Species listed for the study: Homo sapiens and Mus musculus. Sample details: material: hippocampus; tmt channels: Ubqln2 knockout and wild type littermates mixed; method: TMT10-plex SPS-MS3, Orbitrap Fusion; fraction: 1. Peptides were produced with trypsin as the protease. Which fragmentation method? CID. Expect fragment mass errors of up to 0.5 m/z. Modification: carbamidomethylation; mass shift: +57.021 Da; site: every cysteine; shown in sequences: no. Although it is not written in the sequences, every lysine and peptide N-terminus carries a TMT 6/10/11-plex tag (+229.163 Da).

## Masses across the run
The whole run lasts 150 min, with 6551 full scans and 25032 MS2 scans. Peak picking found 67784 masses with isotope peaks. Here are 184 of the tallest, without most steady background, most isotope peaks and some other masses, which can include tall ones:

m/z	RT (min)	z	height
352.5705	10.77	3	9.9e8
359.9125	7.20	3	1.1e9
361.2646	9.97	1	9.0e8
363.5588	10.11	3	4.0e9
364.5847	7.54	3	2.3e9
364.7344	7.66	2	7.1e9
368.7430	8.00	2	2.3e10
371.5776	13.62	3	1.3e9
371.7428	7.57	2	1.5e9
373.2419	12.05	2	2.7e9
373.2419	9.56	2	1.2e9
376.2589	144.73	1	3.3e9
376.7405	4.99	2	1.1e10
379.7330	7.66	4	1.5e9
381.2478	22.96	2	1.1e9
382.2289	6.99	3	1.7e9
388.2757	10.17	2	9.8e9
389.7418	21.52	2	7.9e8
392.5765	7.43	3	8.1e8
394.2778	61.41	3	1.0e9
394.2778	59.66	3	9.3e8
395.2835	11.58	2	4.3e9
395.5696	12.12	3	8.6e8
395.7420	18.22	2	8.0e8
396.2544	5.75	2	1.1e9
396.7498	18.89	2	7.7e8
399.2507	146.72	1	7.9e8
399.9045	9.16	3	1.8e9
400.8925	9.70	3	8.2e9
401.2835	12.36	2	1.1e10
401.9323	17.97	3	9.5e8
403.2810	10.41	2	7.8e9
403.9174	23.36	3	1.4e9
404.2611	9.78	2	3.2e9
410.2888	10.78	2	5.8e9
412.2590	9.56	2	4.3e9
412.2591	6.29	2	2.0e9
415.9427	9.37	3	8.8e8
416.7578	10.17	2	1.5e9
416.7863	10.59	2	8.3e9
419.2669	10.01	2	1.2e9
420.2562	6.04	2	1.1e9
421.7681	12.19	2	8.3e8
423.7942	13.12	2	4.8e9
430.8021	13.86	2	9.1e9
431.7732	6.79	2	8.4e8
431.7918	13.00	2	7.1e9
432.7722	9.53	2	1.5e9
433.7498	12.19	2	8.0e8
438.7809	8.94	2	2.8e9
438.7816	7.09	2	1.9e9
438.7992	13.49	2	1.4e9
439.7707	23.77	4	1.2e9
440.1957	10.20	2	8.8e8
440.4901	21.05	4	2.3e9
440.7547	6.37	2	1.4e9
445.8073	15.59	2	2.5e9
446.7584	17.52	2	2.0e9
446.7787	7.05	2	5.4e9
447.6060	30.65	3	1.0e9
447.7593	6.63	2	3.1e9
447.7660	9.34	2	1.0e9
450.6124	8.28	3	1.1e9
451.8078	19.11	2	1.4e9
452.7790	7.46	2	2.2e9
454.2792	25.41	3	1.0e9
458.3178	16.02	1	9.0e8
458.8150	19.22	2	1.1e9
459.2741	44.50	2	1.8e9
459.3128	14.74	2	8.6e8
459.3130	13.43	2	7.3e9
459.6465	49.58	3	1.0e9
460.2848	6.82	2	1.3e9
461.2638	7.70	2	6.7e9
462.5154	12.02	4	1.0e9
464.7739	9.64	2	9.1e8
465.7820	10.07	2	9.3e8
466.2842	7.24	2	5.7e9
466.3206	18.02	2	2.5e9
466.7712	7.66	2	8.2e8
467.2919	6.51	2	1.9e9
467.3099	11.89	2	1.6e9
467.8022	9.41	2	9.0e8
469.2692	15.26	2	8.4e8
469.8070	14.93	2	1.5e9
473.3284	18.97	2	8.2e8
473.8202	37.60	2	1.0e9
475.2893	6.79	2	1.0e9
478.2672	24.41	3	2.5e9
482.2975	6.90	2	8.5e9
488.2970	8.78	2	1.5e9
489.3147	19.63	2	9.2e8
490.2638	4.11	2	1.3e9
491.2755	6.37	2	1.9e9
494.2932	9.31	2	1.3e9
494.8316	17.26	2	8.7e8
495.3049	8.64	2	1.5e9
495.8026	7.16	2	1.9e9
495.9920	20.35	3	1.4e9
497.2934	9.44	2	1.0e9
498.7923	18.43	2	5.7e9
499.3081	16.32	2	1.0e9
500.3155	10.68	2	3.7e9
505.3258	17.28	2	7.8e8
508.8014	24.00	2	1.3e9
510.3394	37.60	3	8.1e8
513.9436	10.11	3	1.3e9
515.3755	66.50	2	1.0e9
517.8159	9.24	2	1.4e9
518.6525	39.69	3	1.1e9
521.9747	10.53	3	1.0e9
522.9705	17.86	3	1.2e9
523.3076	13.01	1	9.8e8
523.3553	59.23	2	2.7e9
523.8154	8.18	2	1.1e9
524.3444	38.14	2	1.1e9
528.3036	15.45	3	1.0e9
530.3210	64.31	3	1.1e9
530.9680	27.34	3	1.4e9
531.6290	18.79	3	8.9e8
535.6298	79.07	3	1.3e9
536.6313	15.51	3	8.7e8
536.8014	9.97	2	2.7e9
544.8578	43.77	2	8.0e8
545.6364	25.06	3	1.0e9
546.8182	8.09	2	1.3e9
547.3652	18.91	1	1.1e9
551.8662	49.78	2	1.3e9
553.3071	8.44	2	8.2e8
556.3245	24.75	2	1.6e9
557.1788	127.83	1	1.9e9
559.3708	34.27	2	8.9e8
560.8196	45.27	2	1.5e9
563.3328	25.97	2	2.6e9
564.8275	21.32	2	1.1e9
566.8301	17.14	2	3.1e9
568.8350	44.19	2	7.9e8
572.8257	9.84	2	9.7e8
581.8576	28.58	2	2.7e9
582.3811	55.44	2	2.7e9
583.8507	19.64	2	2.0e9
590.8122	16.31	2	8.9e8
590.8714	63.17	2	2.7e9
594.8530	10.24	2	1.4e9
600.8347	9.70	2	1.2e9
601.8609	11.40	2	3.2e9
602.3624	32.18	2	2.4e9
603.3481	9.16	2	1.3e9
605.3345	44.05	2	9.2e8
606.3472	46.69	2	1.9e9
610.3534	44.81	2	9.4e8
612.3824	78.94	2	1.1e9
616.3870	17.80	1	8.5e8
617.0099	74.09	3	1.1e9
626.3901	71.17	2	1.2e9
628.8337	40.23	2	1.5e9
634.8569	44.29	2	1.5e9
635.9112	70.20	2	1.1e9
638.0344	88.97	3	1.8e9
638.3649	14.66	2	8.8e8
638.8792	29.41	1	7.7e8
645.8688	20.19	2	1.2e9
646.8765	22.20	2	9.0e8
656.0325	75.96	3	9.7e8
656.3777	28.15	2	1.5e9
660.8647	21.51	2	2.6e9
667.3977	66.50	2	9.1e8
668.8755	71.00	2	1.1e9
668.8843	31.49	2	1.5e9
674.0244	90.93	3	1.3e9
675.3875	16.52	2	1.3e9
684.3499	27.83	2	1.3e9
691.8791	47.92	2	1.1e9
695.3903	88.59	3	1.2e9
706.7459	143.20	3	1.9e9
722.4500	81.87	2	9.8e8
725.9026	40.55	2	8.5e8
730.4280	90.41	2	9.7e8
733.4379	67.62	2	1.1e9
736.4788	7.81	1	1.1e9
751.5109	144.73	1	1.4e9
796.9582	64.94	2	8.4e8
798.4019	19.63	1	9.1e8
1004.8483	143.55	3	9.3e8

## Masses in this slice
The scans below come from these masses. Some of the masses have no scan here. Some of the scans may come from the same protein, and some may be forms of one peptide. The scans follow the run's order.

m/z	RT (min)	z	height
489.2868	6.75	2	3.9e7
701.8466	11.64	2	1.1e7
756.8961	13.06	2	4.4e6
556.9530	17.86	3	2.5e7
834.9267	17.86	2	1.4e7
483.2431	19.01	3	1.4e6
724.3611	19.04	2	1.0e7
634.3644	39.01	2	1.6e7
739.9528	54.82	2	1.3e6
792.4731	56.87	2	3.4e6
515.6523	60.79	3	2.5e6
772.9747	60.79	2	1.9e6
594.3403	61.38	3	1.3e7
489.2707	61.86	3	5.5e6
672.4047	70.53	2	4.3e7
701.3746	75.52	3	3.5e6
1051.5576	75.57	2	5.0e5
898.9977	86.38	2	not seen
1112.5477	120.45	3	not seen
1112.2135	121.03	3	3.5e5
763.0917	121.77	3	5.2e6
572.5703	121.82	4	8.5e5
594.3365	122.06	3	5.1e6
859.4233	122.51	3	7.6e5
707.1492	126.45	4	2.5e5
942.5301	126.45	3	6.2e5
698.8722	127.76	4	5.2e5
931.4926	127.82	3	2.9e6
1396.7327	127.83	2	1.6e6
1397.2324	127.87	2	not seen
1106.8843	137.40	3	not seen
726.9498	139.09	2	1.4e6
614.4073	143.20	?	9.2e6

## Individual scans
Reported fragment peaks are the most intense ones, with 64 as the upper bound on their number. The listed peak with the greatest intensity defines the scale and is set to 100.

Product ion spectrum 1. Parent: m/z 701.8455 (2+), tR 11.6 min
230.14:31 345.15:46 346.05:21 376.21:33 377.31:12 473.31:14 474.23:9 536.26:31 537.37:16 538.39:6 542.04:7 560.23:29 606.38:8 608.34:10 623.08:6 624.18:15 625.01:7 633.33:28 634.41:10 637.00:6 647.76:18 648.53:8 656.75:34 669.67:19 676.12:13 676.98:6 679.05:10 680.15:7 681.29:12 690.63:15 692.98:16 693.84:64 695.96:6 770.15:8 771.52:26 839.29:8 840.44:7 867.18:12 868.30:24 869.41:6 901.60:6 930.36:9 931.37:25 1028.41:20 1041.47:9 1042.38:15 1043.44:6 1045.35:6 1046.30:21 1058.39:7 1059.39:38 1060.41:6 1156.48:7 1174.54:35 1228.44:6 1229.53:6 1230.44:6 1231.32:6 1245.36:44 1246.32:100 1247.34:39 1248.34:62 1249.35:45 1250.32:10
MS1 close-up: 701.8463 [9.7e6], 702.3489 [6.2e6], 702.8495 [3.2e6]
Peptide: DQCAYCK (very likely, 90%)
Protein: Gag-Pol polyprotein (gag-pro-pol, G4V4Z1)
Fragment annotation:
m/z 345.15: b1
m/z 376.21: y1
m/z 473.31: b2
m/z 536.26: y2
m/z 633.33: b3
m/z 634.41: b3 M+1
m/z 681.29: y3-18
m/z 692.98: parent-18(2+)
m/z 770.15: y4
m/z 839.29: a5
m/z 867.18: b5
m/z 930.36: y5
m/z 1041.47: y6-17
m/z 1058.39: y6

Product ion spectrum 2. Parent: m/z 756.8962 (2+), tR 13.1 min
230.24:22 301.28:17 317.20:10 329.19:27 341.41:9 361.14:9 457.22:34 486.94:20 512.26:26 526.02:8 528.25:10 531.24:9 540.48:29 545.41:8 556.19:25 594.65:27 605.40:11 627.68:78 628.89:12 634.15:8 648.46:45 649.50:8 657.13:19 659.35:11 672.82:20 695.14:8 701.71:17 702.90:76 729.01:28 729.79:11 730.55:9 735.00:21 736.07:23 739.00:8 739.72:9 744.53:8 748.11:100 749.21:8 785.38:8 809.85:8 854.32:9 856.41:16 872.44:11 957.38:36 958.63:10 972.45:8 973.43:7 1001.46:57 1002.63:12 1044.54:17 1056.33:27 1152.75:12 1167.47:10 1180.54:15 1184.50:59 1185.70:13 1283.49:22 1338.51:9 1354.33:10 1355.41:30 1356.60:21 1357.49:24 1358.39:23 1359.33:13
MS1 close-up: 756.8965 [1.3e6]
Peptide: MALNHGEEQVR (very likely, 90%)
Protein: Bisphosphoglycerate mutase (Bpgm, P15327)
Fragment annotation:
m/z 361.14: b1
m/z 531.24: y4
m/z 545.41: b3
m/z 659.35: b4
m/z 748.11: parent-18(2+)
m/z 854.32: y7
m/z 1152.75: y10
m/z 1338.51: b10

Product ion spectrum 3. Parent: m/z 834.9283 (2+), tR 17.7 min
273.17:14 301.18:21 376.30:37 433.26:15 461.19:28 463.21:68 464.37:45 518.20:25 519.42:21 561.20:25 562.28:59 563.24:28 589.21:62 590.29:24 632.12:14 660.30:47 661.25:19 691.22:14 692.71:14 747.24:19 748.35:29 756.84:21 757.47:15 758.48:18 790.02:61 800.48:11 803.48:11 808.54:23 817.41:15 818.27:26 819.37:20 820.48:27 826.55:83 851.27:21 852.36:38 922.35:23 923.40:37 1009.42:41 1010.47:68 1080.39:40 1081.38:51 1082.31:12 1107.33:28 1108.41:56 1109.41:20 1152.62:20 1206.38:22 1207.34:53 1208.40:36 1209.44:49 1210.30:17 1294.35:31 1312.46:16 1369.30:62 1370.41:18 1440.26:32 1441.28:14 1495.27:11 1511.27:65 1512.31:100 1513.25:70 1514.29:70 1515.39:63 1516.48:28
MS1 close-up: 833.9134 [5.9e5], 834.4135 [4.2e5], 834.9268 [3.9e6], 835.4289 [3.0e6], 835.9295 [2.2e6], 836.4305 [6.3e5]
Peptide: ACGAASACEVSK (near certain, 99%)
Protein: Rho GTPase-activating protein 21 (Arhgap21, Q6DFV3)
Fragment annotation:
m/z 273.17: a1
m/z 301.18: b1
m/z 376.30: y1
m/z 433.26: a2
m/z 461.19: b2
m/z 463.21: y2
m/z 518.20: b3
m/z 561.20: a4
m/z 562.28: y3
m/z 563.24: y3 M+1
m/z 589.21: b4
m/z 590.29: b4 M+1
m/z 660.30: b5
m/z 661.25: b5 M+1
m/z 691.22: y4
m/z 747.24: b6
m/z 818.27: b7
m/z 851.27: y5
m/z 922.35: y6
m/z 1009.42: y7
m/z 1080.39: y8
m/z 1107.33: b9
m/z 1206.38: b10

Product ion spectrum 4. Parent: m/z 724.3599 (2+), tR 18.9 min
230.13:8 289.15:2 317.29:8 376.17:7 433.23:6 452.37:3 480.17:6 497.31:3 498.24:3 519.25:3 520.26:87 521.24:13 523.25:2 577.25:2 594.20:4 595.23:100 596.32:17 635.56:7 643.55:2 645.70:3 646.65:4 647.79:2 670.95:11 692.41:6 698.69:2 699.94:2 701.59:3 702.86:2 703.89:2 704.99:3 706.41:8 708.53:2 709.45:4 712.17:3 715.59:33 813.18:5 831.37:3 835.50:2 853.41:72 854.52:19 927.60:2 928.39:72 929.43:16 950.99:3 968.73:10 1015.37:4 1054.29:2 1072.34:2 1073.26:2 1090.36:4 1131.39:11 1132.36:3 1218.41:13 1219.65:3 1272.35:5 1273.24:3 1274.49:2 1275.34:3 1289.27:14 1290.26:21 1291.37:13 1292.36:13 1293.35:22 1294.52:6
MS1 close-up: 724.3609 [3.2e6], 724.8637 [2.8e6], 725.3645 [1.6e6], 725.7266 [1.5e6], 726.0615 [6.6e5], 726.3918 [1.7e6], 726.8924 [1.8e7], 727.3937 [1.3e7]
Peptide: SYDMSDSGK (near certain, 99%)
Protein: ATP-dependent 6-phosphofructokinase, platelet type (Pfkp, Q9WUA3)
Fragment annotation:
m/z 289.15: a1
m/z 317.29: b1
m/z 376.17: y1
m/z 433.23: y2
m/z 452.37: a2
m/z 480.17: b2
m/z 520.26: y3
m/z 521.24: y3 M+1
m/z 577.25: b3-18
m/z 595.23: b3
m/z 596.32: b3 M+1
m/z 715.59: parent-18(2+)
m/z 813.18: b5
m/z 835.50: y6-18
m/z 853.41: y6
m/z 854.52: y6 M+1
m/z 928.39: b6
m/z 929.43: b6 M+1
m/z 1015.37: b7
m/z 1054.29: b8-18
m/z 1072.34: b8
m/z 1131.39: y8
m/z 1132.36: y8 M+1

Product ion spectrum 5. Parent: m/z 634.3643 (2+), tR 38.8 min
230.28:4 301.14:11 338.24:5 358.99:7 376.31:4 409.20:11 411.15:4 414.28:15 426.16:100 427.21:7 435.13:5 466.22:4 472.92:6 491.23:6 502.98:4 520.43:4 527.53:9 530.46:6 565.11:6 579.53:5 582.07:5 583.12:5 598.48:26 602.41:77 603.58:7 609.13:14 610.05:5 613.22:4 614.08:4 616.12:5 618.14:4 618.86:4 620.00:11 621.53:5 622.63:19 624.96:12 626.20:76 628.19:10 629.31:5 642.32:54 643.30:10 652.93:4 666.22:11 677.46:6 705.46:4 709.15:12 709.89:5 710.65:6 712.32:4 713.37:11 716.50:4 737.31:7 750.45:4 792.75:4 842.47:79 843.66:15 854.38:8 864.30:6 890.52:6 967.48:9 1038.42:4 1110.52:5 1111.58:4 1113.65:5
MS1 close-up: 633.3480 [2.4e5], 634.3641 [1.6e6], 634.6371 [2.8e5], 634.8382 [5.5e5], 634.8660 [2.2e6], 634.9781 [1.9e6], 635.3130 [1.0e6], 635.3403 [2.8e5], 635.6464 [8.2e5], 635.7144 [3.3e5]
Peptide: AILDAEPGPR (near certain, 99%)
Protein: TBC1 domain family member 10A (Tbc1d10a, P58802)
Fragment annotation:
m/z 301.14: b1
m/z 409.20: y4-17
m/z 414.28: b2
m/z 426.16: y4
m/z 427.21: y4 M+1
m/z 626.20: y6
m/z 642.32: b4
m/z 643.30: b4 M+1
m/z 713.37: b5
m/z 842.47: b6
m/z 843.66: b6 M+1
m/z 854.38: y8
m/z 967.48: y9

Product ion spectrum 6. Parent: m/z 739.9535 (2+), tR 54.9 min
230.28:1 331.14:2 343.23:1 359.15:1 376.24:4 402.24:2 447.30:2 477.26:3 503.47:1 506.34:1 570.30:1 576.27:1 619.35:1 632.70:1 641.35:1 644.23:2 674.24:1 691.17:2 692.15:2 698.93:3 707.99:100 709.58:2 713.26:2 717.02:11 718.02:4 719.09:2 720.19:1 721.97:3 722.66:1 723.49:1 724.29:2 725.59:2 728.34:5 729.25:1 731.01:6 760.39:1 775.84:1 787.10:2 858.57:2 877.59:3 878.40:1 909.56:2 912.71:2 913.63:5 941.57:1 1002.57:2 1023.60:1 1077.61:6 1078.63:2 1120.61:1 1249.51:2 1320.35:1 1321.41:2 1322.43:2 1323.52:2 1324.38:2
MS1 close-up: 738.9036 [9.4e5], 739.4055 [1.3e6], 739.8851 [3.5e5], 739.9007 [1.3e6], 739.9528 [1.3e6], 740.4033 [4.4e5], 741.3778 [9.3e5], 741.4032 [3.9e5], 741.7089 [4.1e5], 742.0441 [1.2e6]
Peptide: TAPAGYLVTK (very likely, 90%)
Protein: Protocadherin alpha C2 (Pcdhac2, Q91Y09)
Fragment annotation:
m/z 331.14: b1
m/z 376.24: y1
m/z 402.24: b2
m/z 477.26: y2
m/z 731.01: parent-18(2+)
m/z 1002.57: b8
m/z 1077.61: y8
m/z 1078.63: y8 M+1

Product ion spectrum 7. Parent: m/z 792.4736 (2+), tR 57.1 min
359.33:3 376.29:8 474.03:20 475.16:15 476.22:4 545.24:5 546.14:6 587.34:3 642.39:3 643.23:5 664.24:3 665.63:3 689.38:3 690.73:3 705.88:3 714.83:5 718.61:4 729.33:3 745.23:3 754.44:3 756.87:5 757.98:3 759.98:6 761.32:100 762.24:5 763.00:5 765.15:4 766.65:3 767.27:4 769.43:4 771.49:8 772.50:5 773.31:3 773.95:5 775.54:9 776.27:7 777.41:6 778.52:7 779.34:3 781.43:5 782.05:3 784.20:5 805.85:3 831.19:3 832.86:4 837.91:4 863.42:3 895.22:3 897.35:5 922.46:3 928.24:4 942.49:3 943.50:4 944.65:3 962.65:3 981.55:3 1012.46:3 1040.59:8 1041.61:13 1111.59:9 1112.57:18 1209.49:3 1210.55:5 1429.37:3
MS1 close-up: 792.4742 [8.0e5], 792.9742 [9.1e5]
Peptide: EDAPPGTLVVK (very likely, 90%)
Protein: Protocadherin alpha C2 (Pcdhac2, Q91Y09)
Fragment annotation:
m/z 376.29: y1
m/z 474.03: b2
m/z 545.24: b3
m/z 642.39: b4
m/z 771.49: y5-17
m/z 897.35: b7
m/z 942.49: y7

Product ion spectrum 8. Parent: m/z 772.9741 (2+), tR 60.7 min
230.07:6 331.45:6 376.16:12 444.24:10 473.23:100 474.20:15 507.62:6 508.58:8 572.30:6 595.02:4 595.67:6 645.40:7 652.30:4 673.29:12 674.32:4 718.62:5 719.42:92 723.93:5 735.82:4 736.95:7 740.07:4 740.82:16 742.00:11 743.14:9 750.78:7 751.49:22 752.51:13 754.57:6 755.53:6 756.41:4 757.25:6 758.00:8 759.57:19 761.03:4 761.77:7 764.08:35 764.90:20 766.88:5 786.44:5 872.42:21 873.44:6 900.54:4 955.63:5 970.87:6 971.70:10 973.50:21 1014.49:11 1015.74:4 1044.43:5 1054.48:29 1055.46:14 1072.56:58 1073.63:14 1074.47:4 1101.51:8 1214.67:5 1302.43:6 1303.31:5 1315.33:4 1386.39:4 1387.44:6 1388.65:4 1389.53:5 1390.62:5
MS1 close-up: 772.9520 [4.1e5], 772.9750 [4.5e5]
Peptide: TLSNNITVPK (near certain, 99%)
Protein: Transient receptor potential cation channel subfamily M member 3 (Trpm3, J9SQF3)
Fragment annotation:
m/z 376.16: y1
m/z 444.24: b2
m/z 473.23: y2
m/z 474.20: y2 M+1
m/z 572.30: y3
m/z 645.40: b4
m/z 673.29: y4
m/z 674.32: y4 M+1
m/z 764.08: parent-18(2+)
m/z 786.44: y5
m/z 872.42: b6
m/z 873.44: b6 M+1
m/z 900.54: y6
m/z 973.50: b7
m/z 1014.49: y7
m/z 1054.48: b8-18
m/z 1055.46: b8-18 M+1
m/z 1072.56: b8
m/z 1073.63: b8 M+1
m/z 1101.51: y8
m/z 1214.67: y9

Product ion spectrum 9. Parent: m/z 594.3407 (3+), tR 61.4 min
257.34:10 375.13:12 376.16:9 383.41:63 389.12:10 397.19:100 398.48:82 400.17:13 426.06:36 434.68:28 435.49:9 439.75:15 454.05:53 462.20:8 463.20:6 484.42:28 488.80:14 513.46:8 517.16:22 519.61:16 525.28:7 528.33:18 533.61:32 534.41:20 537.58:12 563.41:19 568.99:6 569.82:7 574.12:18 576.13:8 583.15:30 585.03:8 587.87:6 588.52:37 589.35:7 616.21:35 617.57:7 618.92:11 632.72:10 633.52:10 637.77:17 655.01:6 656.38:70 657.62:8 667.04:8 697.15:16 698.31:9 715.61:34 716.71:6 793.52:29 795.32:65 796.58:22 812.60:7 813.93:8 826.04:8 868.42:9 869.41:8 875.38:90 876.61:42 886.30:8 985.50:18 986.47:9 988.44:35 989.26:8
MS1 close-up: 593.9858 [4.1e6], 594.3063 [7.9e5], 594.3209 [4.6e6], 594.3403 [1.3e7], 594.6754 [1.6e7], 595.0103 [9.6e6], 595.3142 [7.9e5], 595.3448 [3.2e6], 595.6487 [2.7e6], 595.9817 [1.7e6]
Peptide: GLQQHLCVVQLTR (near certain, 99%)
Protein: N-alpha-acetyltransferase 25, NatB auxiliary subunit (Naa25, Q8BWZ3)
Fragment annotation:
m/z 389.12: y3
m/z 397.19: b5(2+)
m/z 400.17: b2
m/z 454.05: b6(2+)
m/z 517.16: y4
m/z 528.33: b3
m/z 533.61: b7(2+)
m/z 563.41: y9(2+)
m/z 583.15: b8(2+)
m/z 588.52: parent-18(3+)
m/z 616.21: y5
m/z 632.72: b9(2+)
m/z 656.38: b4
m/z 697.15: b10(2+)
m/z 715.61: y6
m/z 716.71: y6 M+1
m/z 793.52: b5
m/z 875.38: y7
m/z 988.44: y8
m/z 989.26: y8 M+1

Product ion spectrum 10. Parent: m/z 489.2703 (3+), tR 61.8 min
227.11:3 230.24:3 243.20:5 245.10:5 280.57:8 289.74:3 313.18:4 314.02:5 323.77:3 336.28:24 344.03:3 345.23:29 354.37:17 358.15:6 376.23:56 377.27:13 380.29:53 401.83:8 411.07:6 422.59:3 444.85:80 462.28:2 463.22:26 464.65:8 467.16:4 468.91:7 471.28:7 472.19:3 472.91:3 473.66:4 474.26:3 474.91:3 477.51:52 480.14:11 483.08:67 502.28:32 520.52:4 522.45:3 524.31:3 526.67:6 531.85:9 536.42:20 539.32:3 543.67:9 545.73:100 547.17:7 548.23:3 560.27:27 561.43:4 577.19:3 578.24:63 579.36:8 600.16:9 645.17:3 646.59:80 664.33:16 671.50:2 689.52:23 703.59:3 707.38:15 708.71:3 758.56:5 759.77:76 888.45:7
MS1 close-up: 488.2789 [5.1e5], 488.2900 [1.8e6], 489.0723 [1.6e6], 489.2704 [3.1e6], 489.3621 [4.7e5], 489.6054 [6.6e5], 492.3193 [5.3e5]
Peptide: MADVLEDSK (near certain, 99%)
Protein: V-type proton ATPase subunit C 1 (Atp6v1c1, Q9Z1G3)
Fragment annotation:
m/z 345.23: y4-18(2+)
m/z 354.37: y4(2+)
m/z 376.23: y1
m/z 377.27: y1 M+1
m/z 380.29: b5(2+)
m/z 401.83: y5-18(2+)
m/z 444.85: b6(2+)
m/z 463.22: y2
m/z 502.28: b7(2+)
m/z 545.73: b8(2+)
m/z 547.17: b3
m/z 548.23: b3 M+1
m/z 560.27: y3-18
m/z 561.43: y3-18 M+1
m/z 578.24: y3
m/z 579.36: y3 M+1
m/z 707.38: y4
m/z 888.45: b6

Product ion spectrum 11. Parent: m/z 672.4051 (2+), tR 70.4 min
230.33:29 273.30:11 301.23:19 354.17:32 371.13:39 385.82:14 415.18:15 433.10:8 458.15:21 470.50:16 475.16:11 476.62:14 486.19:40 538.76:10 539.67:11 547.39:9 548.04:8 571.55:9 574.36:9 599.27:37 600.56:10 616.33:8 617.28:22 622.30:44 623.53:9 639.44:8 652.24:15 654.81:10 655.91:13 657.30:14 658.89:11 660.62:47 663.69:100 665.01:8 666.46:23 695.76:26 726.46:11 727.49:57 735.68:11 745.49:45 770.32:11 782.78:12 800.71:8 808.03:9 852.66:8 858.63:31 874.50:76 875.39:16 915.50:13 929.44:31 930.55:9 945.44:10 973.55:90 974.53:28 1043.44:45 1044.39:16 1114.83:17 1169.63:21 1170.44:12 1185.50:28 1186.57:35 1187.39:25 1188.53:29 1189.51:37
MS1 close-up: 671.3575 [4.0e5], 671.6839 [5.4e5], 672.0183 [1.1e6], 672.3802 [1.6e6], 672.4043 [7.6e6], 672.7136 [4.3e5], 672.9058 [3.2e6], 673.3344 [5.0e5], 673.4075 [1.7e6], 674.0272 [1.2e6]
Peptide: ANAIQFVPVR (near certain, 99%)
Protein: Leucine-rich repeat transmembrane neuronal protein 1 (Lrrtm1, Q8K377)
Fragment annotation:
m/z 301.23: b1
m/z 354.17: y3-17
m/z 371.13: y3
m/z 415.18: b2
m/z 458.15: a3
m/z 486.19: b3
m/z 599.27: b4
m/z 617.28: y5
m/z 663.69: parent-18(2+)
m/z 727.49: b5
m/z 745.49: y6
m/z 858.63: y7
m/z 874.50: b6
m/z 875.39: b6 M+1
m/z 929.44: y8
m/z 930.55: y8 M+1
m/z 973.55: b7
m/z 974.53: b7 M+1
m/z 1043.44: y9
m/z 1044.39: y9 M+1
m/z 1169.63: b9
m/z 1170.44: b9 M+1

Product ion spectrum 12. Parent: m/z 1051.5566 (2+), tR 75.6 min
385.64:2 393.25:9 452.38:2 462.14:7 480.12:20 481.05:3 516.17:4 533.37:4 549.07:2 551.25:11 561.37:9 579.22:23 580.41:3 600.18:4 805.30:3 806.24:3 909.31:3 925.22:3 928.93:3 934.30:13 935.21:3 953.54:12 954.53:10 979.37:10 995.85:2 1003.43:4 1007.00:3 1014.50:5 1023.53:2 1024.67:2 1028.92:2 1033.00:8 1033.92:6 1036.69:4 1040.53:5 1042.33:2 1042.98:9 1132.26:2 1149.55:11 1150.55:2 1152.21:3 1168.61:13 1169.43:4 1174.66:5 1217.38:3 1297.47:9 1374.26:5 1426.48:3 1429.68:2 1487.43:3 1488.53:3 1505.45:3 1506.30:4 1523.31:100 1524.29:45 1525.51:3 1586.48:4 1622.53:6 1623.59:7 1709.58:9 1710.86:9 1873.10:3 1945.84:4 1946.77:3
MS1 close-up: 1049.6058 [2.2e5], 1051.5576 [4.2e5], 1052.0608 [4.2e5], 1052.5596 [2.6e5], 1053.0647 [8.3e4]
Peptide: YSVPEEQSPGALVGNVAR (near certain, 99%)
Protein: Protocadherin alpha C2 (Pcdhac2, Q91Y09)
Fragment annotation:
m/z 393.25: b1
m/z 462.14: b2-18
m/z 480.12: b2
m/z 481.05: b2 M+1
m/z 516.17: y5
m/z 551.25: a3
m/z 561.37: b3-18
m/z 579.22: b3
m/z 580.41: b3 M+1
m/z 805.30: b5
m/z 934.30: b6
m/z 935.21: b6 M+1
m/z 953.54: y10
m/z 1023.53: y11-17
m/z 1040.53: y11
m/z 1042.33: parent-18(2+)
m/z 1132.26: b8-17
m/z 1149.55: b8
m/z 1168.61: y12
m/z 1169.43: y12 M+1
m/z 1297.47: y13
m/z 1426.48: y14
m/z 1487.43: b12
m/z 1488.53: b12 M+1
m/z 1523.31: y15
m/z 1524.29: y15 M+1
m/z 1586.48: b13
m/z 1622.53: y16
m/z 1623.59: y16 M+1
m/z 1709.58: y17

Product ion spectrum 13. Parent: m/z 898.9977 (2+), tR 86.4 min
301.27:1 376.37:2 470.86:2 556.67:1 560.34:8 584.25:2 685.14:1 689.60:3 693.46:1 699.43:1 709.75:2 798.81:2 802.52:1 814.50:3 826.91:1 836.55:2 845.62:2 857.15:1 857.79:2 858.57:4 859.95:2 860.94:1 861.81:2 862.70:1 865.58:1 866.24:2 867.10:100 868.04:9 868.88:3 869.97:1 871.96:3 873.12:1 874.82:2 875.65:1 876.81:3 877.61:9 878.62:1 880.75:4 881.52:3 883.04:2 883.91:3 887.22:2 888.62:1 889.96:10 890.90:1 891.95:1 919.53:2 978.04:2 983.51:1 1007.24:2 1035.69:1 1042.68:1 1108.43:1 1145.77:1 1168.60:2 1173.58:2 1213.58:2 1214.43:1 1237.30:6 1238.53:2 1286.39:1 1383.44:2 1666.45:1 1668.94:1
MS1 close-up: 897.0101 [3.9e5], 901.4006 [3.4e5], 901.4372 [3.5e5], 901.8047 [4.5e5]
Peptide: ALGITEM(ox)FEPSK (very likely, 90%)
Protein: Glia-derived nexin (Serpine2, Q07235)
Fragment annotation:
m/z 560.34: y3
m/z 584.25: b4
m/z 689.60: y4
m/z 814.50: b6
m/z 889.96: parent-18(2+)
m/z 1213.58: y8
m/z 1214.43: y8 M+1

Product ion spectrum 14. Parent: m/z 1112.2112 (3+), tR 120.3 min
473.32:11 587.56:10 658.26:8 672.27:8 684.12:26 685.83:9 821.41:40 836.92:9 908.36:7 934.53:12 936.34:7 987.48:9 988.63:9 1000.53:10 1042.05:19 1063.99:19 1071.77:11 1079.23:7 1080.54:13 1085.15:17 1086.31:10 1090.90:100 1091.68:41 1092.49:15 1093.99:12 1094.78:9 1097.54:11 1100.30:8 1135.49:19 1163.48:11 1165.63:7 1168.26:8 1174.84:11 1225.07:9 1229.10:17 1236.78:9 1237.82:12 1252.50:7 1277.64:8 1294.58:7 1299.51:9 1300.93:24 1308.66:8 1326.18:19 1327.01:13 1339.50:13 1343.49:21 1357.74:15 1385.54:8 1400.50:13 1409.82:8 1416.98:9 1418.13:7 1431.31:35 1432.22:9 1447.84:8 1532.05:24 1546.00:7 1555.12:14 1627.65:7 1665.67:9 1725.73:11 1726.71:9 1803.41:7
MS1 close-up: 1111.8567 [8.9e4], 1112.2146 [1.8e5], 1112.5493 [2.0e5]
Peptide: GMNLLGGDENLGPEVGM(ox)QETLLHPGEEPR (very likely, 90%)
Protein: Protein SON (Son, Q9QX47)
Fragment annotation:
m/z 672.27: b11(2+)
m/z 684.12: y6
m/z 821.41: y7
m/z 987.48: b8 or y18-18(2+)
m/z 1093.99: b19(2+)
m/z 1135.49: b20-18(2+)
m/z 1165.63: y21-18(2+)
m/z 1174.84: y21(2+)
m/z 1277.64: y11
m/z 1326.18: b23(2+)
m/z 1343.49: b11
m/z 1400.50: b12
m/z 1532.05: b27(2+)
m/z 1725.73: b15
m/z 1726.71: b15 M+1

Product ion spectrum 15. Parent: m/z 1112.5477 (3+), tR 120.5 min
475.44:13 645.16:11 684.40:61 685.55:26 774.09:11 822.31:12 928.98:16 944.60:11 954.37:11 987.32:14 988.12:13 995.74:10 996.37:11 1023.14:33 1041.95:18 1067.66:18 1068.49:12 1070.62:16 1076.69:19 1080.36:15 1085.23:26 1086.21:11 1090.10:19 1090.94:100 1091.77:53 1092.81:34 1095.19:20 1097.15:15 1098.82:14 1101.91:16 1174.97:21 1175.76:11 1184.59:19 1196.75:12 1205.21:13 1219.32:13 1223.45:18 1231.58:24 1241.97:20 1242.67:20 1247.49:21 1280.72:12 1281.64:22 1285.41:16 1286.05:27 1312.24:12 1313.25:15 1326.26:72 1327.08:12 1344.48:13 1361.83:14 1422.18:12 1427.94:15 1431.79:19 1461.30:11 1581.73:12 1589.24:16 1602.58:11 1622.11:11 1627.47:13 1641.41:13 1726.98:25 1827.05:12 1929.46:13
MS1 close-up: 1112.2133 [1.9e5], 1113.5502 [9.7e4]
Peptide: GMNLLGGDENLGPEVGM(ox)QETLLHPGEEPR at M+1 (long shot, 20%); else GMNLLGGDEN(deam)LGPEVGM(ox)QETLLHPGEEPR (long shot, 15%)
A deamidated peptide is hard to tell from a heavier isotope of the unmodified one.
Protein: Protein SON (Son, Q9QX47), if the peptide is right
Fragment annotation (first sequence):
m/z 645.16: b4
m/z 684.40: y6
m/z 685.55: y6 M+1
m/z 996.37: y18(2+)
m/z 1085.23: b19-18(2+)
m/z 1174.97: y21(2+)
m/z 1326.26: b23(2+)

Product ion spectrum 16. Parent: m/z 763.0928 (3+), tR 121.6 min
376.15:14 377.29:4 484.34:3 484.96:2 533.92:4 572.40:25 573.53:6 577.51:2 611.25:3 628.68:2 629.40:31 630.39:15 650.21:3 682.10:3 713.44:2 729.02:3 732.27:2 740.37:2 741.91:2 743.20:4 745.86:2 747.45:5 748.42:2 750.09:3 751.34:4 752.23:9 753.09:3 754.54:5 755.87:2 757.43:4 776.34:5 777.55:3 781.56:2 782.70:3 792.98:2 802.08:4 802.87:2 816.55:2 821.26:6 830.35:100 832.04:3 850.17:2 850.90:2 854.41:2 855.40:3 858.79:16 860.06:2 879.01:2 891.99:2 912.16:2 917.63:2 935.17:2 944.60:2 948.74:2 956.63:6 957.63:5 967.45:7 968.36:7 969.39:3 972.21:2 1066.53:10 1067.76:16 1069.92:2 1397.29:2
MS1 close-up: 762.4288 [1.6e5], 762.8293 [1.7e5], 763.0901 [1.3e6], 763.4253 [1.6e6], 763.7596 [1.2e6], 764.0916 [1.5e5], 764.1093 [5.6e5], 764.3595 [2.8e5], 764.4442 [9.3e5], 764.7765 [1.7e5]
Peptide: VLEDPAIVSDENFGPVK (near certain, 99%)
Protein: NAD kinase (Nadk, P58058)
Fragment annotation:
m/z 376.15: y1
m/z 377.29: y1 M+1
m/z 533.92: b8(2+)
m/z 572.40: y3
m/z 573.53: y3 M+1
m/z 629.40: y4
m/z 630.39: y4 M+1
m/z 776.34: y5
m/z 830.35: b13(2+)
m/z 854.41: b6
m/z 858.79: y14(2+) or b14(2+)
m/z 956.63: b16(2+)
m/z 967.45: b7
m/z 1066.53: b8

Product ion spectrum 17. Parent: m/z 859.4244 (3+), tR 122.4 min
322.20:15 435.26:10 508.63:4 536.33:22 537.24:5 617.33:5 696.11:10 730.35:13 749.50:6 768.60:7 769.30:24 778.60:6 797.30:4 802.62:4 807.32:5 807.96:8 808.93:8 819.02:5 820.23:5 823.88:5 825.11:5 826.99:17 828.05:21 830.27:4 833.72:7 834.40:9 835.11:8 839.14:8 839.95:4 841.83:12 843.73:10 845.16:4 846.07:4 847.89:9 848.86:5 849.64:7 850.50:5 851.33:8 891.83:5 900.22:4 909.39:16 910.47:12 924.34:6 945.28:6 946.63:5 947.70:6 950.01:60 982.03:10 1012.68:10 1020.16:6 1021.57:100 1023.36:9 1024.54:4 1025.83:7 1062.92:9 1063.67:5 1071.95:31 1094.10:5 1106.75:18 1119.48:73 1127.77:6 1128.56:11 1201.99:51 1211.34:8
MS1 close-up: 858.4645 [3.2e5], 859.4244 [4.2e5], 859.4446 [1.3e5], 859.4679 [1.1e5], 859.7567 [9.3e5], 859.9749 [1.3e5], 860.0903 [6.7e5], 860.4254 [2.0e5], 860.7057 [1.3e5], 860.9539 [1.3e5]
Peptide: SSNVLSEDQDSYLCNVTLFR (very likely, 90%)
Protein: V-type proton ATPase subunit C 1 (Atp6v1c1, Q9Z1G3)
Fragment annotation:
m/z 322.20: y2
m/z 435.26: y3
m/z 536.33: y4
m/z 537.24: y4 M+1
m/z 730.35: b5
m/z 769.30: b12-18(2+) or b12-17(2+)
m/z 834.40: b13(2+)
m/z 909.39: y7
m/z 910.47: y7 M+1
m/z 946.63: b7
m/z 1071.95: b17(2+)
m/z 1119.48: b18-18(2+)
m/z 1201.99: b19(2+)

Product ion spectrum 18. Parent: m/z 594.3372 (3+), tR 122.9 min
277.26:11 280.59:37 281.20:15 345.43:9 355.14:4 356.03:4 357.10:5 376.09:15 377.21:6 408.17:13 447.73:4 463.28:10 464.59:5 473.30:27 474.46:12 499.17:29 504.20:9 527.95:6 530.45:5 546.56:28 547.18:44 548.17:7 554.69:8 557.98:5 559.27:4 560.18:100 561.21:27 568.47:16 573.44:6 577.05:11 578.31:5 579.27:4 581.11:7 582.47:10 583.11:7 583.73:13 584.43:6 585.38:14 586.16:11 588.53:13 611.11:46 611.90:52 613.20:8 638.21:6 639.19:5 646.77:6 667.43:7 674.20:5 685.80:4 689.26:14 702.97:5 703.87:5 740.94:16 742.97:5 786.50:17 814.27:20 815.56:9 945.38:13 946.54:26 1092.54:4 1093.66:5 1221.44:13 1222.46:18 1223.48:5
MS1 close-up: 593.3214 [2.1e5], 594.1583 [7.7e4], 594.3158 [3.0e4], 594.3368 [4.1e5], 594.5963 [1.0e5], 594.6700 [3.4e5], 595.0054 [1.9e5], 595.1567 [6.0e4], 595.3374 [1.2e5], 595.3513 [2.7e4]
Relative to scan 13, this peptide measures about 15.99 Da lighter. The peaks in common include scan 13's b6, y3 and y4.
Peptide: ALGITEMFEPSK (near certain, 99%)
Protein: Glia-derived nexin (Serpine2, Q07235)
Fragment annotation:
m/z 280.59: y3(2+)
m/z 376.09: y1
m/z 408.17: b6(2+)
m/z 463.28: y2
m/z 473.30: b7(2+)
m/z 547.18: b8(2+)
m/z 560.18: y3
m/z 561.21: y3 M+1
m/z 588.53: parent-18(3+)
m/z 611.11: b9(2+)
m/z 646.77: y9-18(2+)
m/z 689.26: y4
m/z 740.94: y11(2+)
m/z 814.27: b6
m/z 945.38: b7
m/z 1092.54: b8
m/z 1221.44: b9

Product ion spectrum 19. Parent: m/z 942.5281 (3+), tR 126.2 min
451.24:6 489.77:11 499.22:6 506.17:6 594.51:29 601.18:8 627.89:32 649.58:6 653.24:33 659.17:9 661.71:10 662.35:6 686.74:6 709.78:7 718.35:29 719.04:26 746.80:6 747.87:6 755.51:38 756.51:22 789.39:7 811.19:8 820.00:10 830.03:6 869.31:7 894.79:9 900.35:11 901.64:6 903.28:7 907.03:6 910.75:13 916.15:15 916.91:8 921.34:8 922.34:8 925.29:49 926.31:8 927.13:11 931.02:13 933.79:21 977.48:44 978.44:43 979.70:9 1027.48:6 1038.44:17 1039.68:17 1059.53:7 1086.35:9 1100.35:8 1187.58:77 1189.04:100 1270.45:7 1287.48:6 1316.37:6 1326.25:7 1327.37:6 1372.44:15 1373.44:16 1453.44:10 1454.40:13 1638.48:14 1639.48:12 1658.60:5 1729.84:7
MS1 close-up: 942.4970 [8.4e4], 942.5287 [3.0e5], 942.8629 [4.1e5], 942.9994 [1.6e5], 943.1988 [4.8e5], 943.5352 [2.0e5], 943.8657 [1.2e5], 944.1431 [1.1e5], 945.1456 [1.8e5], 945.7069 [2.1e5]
Peptide: GVLQQPSVNTSIGQPLPSTQLYLR (very likely, 90%)
Protein: Zinc finger and BTB domain-containing protein 20 (Zbtb20, Q8K0L9)
Fragment annotation:
m/z 451.24: y3
m/z 499.22: b3
m/z 594.51: y10(2+)
m/z 686.74: y12(2+)
m/z 718.35: b12-18(2+)
m/z 746.80: b13-18(2+)
m/z 755.51: b5
m/z 756.51: b5 M+1
m/z 811.19: b14-18(2+)
m/z 820.00: b14(2+)
m/z 894.79: y16(2+)
m/z 916.15: b16-18(2+)
m/z 921.34: b7-18
m/z 925.29: b16(2+)
m/z 977.48: y8
m/z 1038.44: b8
m/z 1100.35: y20(2+)
m/z 1187.58: y10
m/z 1270.45: y23(2+)
m/z 1326.25: b23(2+)
m/z 1372.44: y12

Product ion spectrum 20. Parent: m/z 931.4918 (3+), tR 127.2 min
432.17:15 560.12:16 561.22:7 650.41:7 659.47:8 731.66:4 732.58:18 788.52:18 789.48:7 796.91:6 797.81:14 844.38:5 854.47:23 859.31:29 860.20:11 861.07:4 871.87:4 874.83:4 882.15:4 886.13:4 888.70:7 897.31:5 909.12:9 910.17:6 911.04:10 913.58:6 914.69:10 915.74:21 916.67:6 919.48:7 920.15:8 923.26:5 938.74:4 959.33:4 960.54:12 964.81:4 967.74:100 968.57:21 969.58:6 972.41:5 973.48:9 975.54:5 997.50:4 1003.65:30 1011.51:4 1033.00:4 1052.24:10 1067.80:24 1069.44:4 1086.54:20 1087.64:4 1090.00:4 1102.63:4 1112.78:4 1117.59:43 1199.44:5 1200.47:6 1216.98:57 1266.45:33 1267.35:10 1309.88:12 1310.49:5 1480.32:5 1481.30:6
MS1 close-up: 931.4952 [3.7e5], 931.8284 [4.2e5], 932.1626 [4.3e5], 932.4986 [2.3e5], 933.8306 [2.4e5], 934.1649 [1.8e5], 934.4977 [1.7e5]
Peptide: SNSQVVEEQSYLLNIAEVQAVSR (very likely, 90%)
Protein: E3 ubiquitin-protein ligase TRIM32 (Trim32, Q8CH72)
Fragment annotation:
m/z 432.17: y4
m/z 560.12: y5
m/z 561.22: y5 M+1
m/z 788.52: y7 or b12-18(2+)
m/z 797.81: b12(2+)
m/z 844.38: b6
m/z 859.31: y8
m/z 860.20: y8 M+1
m/z 967.74: b15(2+)
m/z 972.41: y9
m/z 973.48: b7
m/z 1067.80: b17(2+)
m/z 1086.54: y10
m/z 1087.64: y10 M+1
m/z 1102.63: b8
m/z 1216.98: b20(2+)
m/z 1266.45: b21(2+)
m/z 1309.88: b22(2+)

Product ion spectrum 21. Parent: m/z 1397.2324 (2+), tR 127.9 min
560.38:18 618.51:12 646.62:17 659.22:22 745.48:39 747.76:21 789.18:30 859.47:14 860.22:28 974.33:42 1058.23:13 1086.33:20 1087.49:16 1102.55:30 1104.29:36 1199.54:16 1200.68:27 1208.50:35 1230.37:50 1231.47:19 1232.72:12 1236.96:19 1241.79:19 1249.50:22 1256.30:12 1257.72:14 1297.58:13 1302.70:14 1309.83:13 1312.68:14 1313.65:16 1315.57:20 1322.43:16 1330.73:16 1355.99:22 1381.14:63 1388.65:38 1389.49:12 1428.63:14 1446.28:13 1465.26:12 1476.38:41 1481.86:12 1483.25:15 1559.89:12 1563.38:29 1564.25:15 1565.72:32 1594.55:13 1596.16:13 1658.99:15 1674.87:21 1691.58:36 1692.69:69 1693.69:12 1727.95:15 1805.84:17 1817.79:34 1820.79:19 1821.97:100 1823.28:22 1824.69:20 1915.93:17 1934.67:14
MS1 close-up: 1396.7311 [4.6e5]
Compared with scan 20, this peptide measures about 1.00 Da heavier. The peaks in common include scan 20's b8, y5 and y8.
Peptide: SNSQVVEEQSYLLN(deam)IAEVQAVSR (toss-up, 50%); else SNSQVVEEQ(deam)SYLLNIAEVQAVSR (long shot, 35%)
Localization is not certain.
Protein: E3 ubiquitin-protein ligase TRIM32 (Trim32, Q8CH72)
Fragment annotation (first sequence):
m/z 560.38: y5
m/z 659.22: y6
m/z 745.48: b5
m/z 859.47: y8
m/z 1102.55: b8
m/z 1200.68: y11
m/z 1230.37: b9
m/z 1231.47: b9 M+1
m/z 1313.65: y12
m/z 1476.38: y13
m/z 1691.58: y15
m/z 1820.79: y16
m/z 1821.97: b14
m/z 1934.67: b15

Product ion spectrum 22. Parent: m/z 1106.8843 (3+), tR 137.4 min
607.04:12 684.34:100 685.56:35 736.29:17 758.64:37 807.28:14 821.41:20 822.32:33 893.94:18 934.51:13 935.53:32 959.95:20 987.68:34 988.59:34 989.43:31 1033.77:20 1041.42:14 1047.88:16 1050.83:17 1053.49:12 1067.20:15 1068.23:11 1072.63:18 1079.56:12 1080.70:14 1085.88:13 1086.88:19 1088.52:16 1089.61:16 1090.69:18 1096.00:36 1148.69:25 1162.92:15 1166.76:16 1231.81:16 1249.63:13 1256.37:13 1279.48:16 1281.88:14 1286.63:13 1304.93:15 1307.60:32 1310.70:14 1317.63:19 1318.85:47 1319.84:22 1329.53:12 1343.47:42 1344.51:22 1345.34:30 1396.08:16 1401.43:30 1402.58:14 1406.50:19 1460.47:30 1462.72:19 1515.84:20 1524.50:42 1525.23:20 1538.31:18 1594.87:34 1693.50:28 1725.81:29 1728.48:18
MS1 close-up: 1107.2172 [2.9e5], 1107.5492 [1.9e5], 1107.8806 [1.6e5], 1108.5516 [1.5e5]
Against scan 14, the neutral mass is about 15.98 Da lighter. Recurring here: that scan's b15, y6 and y7. Moved by the same mass, divided by the ion's charge: scan 14's b27(2+) to 1524.50, y21(2+) to 1166.76.
Peptide: GMNLLGGDENLGPEVGMQETLLHPGEEPR (very likely, 90%)
Protein: Protein SON (Son, Q9QX47)
Fragment annotation:
m/z 684.34: y6
m/z 758.64: b5
m/z 821.41: y7
m/z 934.51: y8
m/z 959.95: y17(2+)
m/z 987.68: b8
m/z 1148.69: y10
m/z 1166.76: y21(2+)
m/z 1249.63: b22(2+)
m/z 1524.50: b27(2+)
m/z 1725.81: b15

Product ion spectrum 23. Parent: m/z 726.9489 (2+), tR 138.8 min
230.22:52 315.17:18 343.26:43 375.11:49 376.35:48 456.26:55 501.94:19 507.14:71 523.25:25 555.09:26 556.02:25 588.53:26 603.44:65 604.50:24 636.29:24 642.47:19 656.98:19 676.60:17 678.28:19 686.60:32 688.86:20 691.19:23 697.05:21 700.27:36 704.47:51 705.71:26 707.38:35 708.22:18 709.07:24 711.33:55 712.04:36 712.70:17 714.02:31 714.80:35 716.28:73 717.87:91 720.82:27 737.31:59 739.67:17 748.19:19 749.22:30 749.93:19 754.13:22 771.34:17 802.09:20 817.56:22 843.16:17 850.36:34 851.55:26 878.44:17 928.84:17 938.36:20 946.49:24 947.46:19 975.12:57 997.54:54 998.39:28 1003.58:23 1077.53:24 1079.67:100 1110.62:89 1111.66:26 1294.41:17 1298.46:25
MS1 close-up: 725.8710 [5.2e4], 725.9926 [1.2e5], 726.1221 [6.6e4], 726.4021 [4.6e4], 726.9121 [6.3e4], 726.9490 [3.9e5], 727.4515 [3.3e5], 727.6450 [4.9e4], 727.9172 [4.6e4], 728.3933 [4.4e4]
Peptide: ILFITEMK (near certain, 99%)
Protein: Serine/threonine-protein phosphatase 2A activator (Ptpa, P58389)
Fragment annotation:
m/z 315.17: a1
m/z 343.26: b1
m/z 456.26: b2
m/z 507.14: y2
m/z 603.44: b3
m/z 604.50: b3 M+1
m/z 636.29: y3
m/z 716.28: b4
m/z 717.87: parent-18(2+)
m/z 737.31: y4
m/z 817.56: b5
m/z 850.36: y5
m/z 946.49: b6
m/z 997.54: y6
m/z 998.39: y6 M+1
m/z 1077.53: b7
m/z 1110.62: y7
m/z 1111.66: y7 M+1

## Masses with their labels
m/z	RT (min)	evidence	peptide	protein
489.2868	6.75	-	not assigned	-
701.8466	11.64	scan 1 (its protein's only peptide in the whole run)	DQCAYCK	gag-pro-pol (rests on one peptide)
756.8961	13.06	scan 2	MALNHGEEQVR	Bpgm
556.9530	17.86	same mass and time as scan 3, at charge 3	ACGAASACEVSK	Arhgap21
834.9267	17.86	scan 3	ACGAASACEVSK	Arhgap21
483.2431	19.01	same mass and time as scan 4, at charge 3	SYDMSDSGK	Pfkp
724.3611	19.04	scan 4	SYDMSDSGK	Pfkp
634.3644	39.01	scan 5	AILDAEPGPR	Tbc1d10a
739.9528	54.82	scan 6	TAPAGYLVTK	Pcdhac2
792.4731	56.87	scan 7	EDAPPGTLVVK	Pcdhac2
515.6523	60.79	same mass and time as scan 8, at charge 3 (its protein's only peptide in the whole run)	TLSNNITVPK	Trpm3 (rests on one peptide)
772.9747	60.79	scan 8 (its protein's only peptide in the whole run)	TLSNNITVPK	Trpm3 (rests on one peptide)
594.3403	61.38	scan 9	GLQQHLCVVQLTR	Naa25
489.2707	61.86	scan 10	MADVLEDSK	Atp6v1c1
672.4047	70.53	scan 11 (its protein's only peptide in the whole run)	ANAIQFVPVR	Lrrtm1 (rests on one peptide)
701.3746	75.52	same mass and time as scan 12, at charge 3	YSVPEEQSPGALVGNVAR	Pcdhac2
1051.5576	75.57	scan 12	YSVPEEQSPGALVGNVAR	Pcdhac2
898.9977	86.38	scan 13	ALGITEM(ox)FEPSK	Serpine2
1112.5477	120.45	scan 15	GMNLLGGDENLGPEVGM(ox)QETLLHPGEEPR at M+1 (only a guess)	Son, if the peptide is right
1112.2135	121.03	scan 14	GMNLLGGDENLGPEVGM(ox)QETLLHPGEEPR	Son
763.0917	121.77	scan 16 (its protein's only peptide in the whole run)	VLEDPAIVSDENFGPVK	Nadk (rests on one peptide)
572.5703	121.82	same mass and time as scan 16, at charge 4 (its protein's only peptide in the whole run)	VLEDPAIVSDENFGPVK	Nadk (rests on one peptide)
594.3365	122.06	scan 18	ALGITEMFEPSK	Serpine2
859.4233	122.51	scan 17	SSNVLSEDQDSYLCNVTLFR	Atp6v1c1
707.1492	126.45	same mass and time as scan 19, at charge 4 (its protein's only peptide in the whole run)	GVLQQPSVNTSIGQPLPSTQLYLR	Zbtb20 (rests on one peptide)
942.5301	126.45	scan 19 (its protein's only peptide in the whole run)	GVLQQPSVNTSIGQPLPSTQLYLR	Zbtb20 (rests on one peptide)
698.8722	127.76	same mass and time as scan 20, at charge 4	SNSQVVEEQSYLLNIAEVQAVSR	Trim32
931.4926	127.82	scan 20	SNSQVVEEQSYLLNIAEVQAVSR	Trim32
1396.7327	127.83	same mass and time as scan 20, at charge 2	SNSQVVEEQSYLLNIAEVQAVSR	Trim32
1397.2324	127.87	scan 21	SNSQVVEEQSYLLN(deam)IAEVQAVSR (site uncertain)	Trim32
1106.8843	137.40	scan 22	GMNLLGGDENLGPEVGMQETLLHPGEEPR	Son
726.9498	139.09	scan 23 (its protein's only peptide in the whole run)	ILFITEMK	Ptpa (rests on one peptide)
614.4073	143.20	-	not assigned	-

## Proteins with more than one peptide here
- Scans 6, 7 and 12: 3 peptides of Protocadherin alpha C2 (Pcdhac2, Q91Y09). These scans cover residues 45-62, 267-277 and 596-605 of its 1006 residues.
- Scans 10 and 17: 2 peptides of V-type proton ATPase subunit C 1 (Atp6v1c1, Q9Z1G3). These scans cover residues 76-84 and 212-231 of its 382 residues.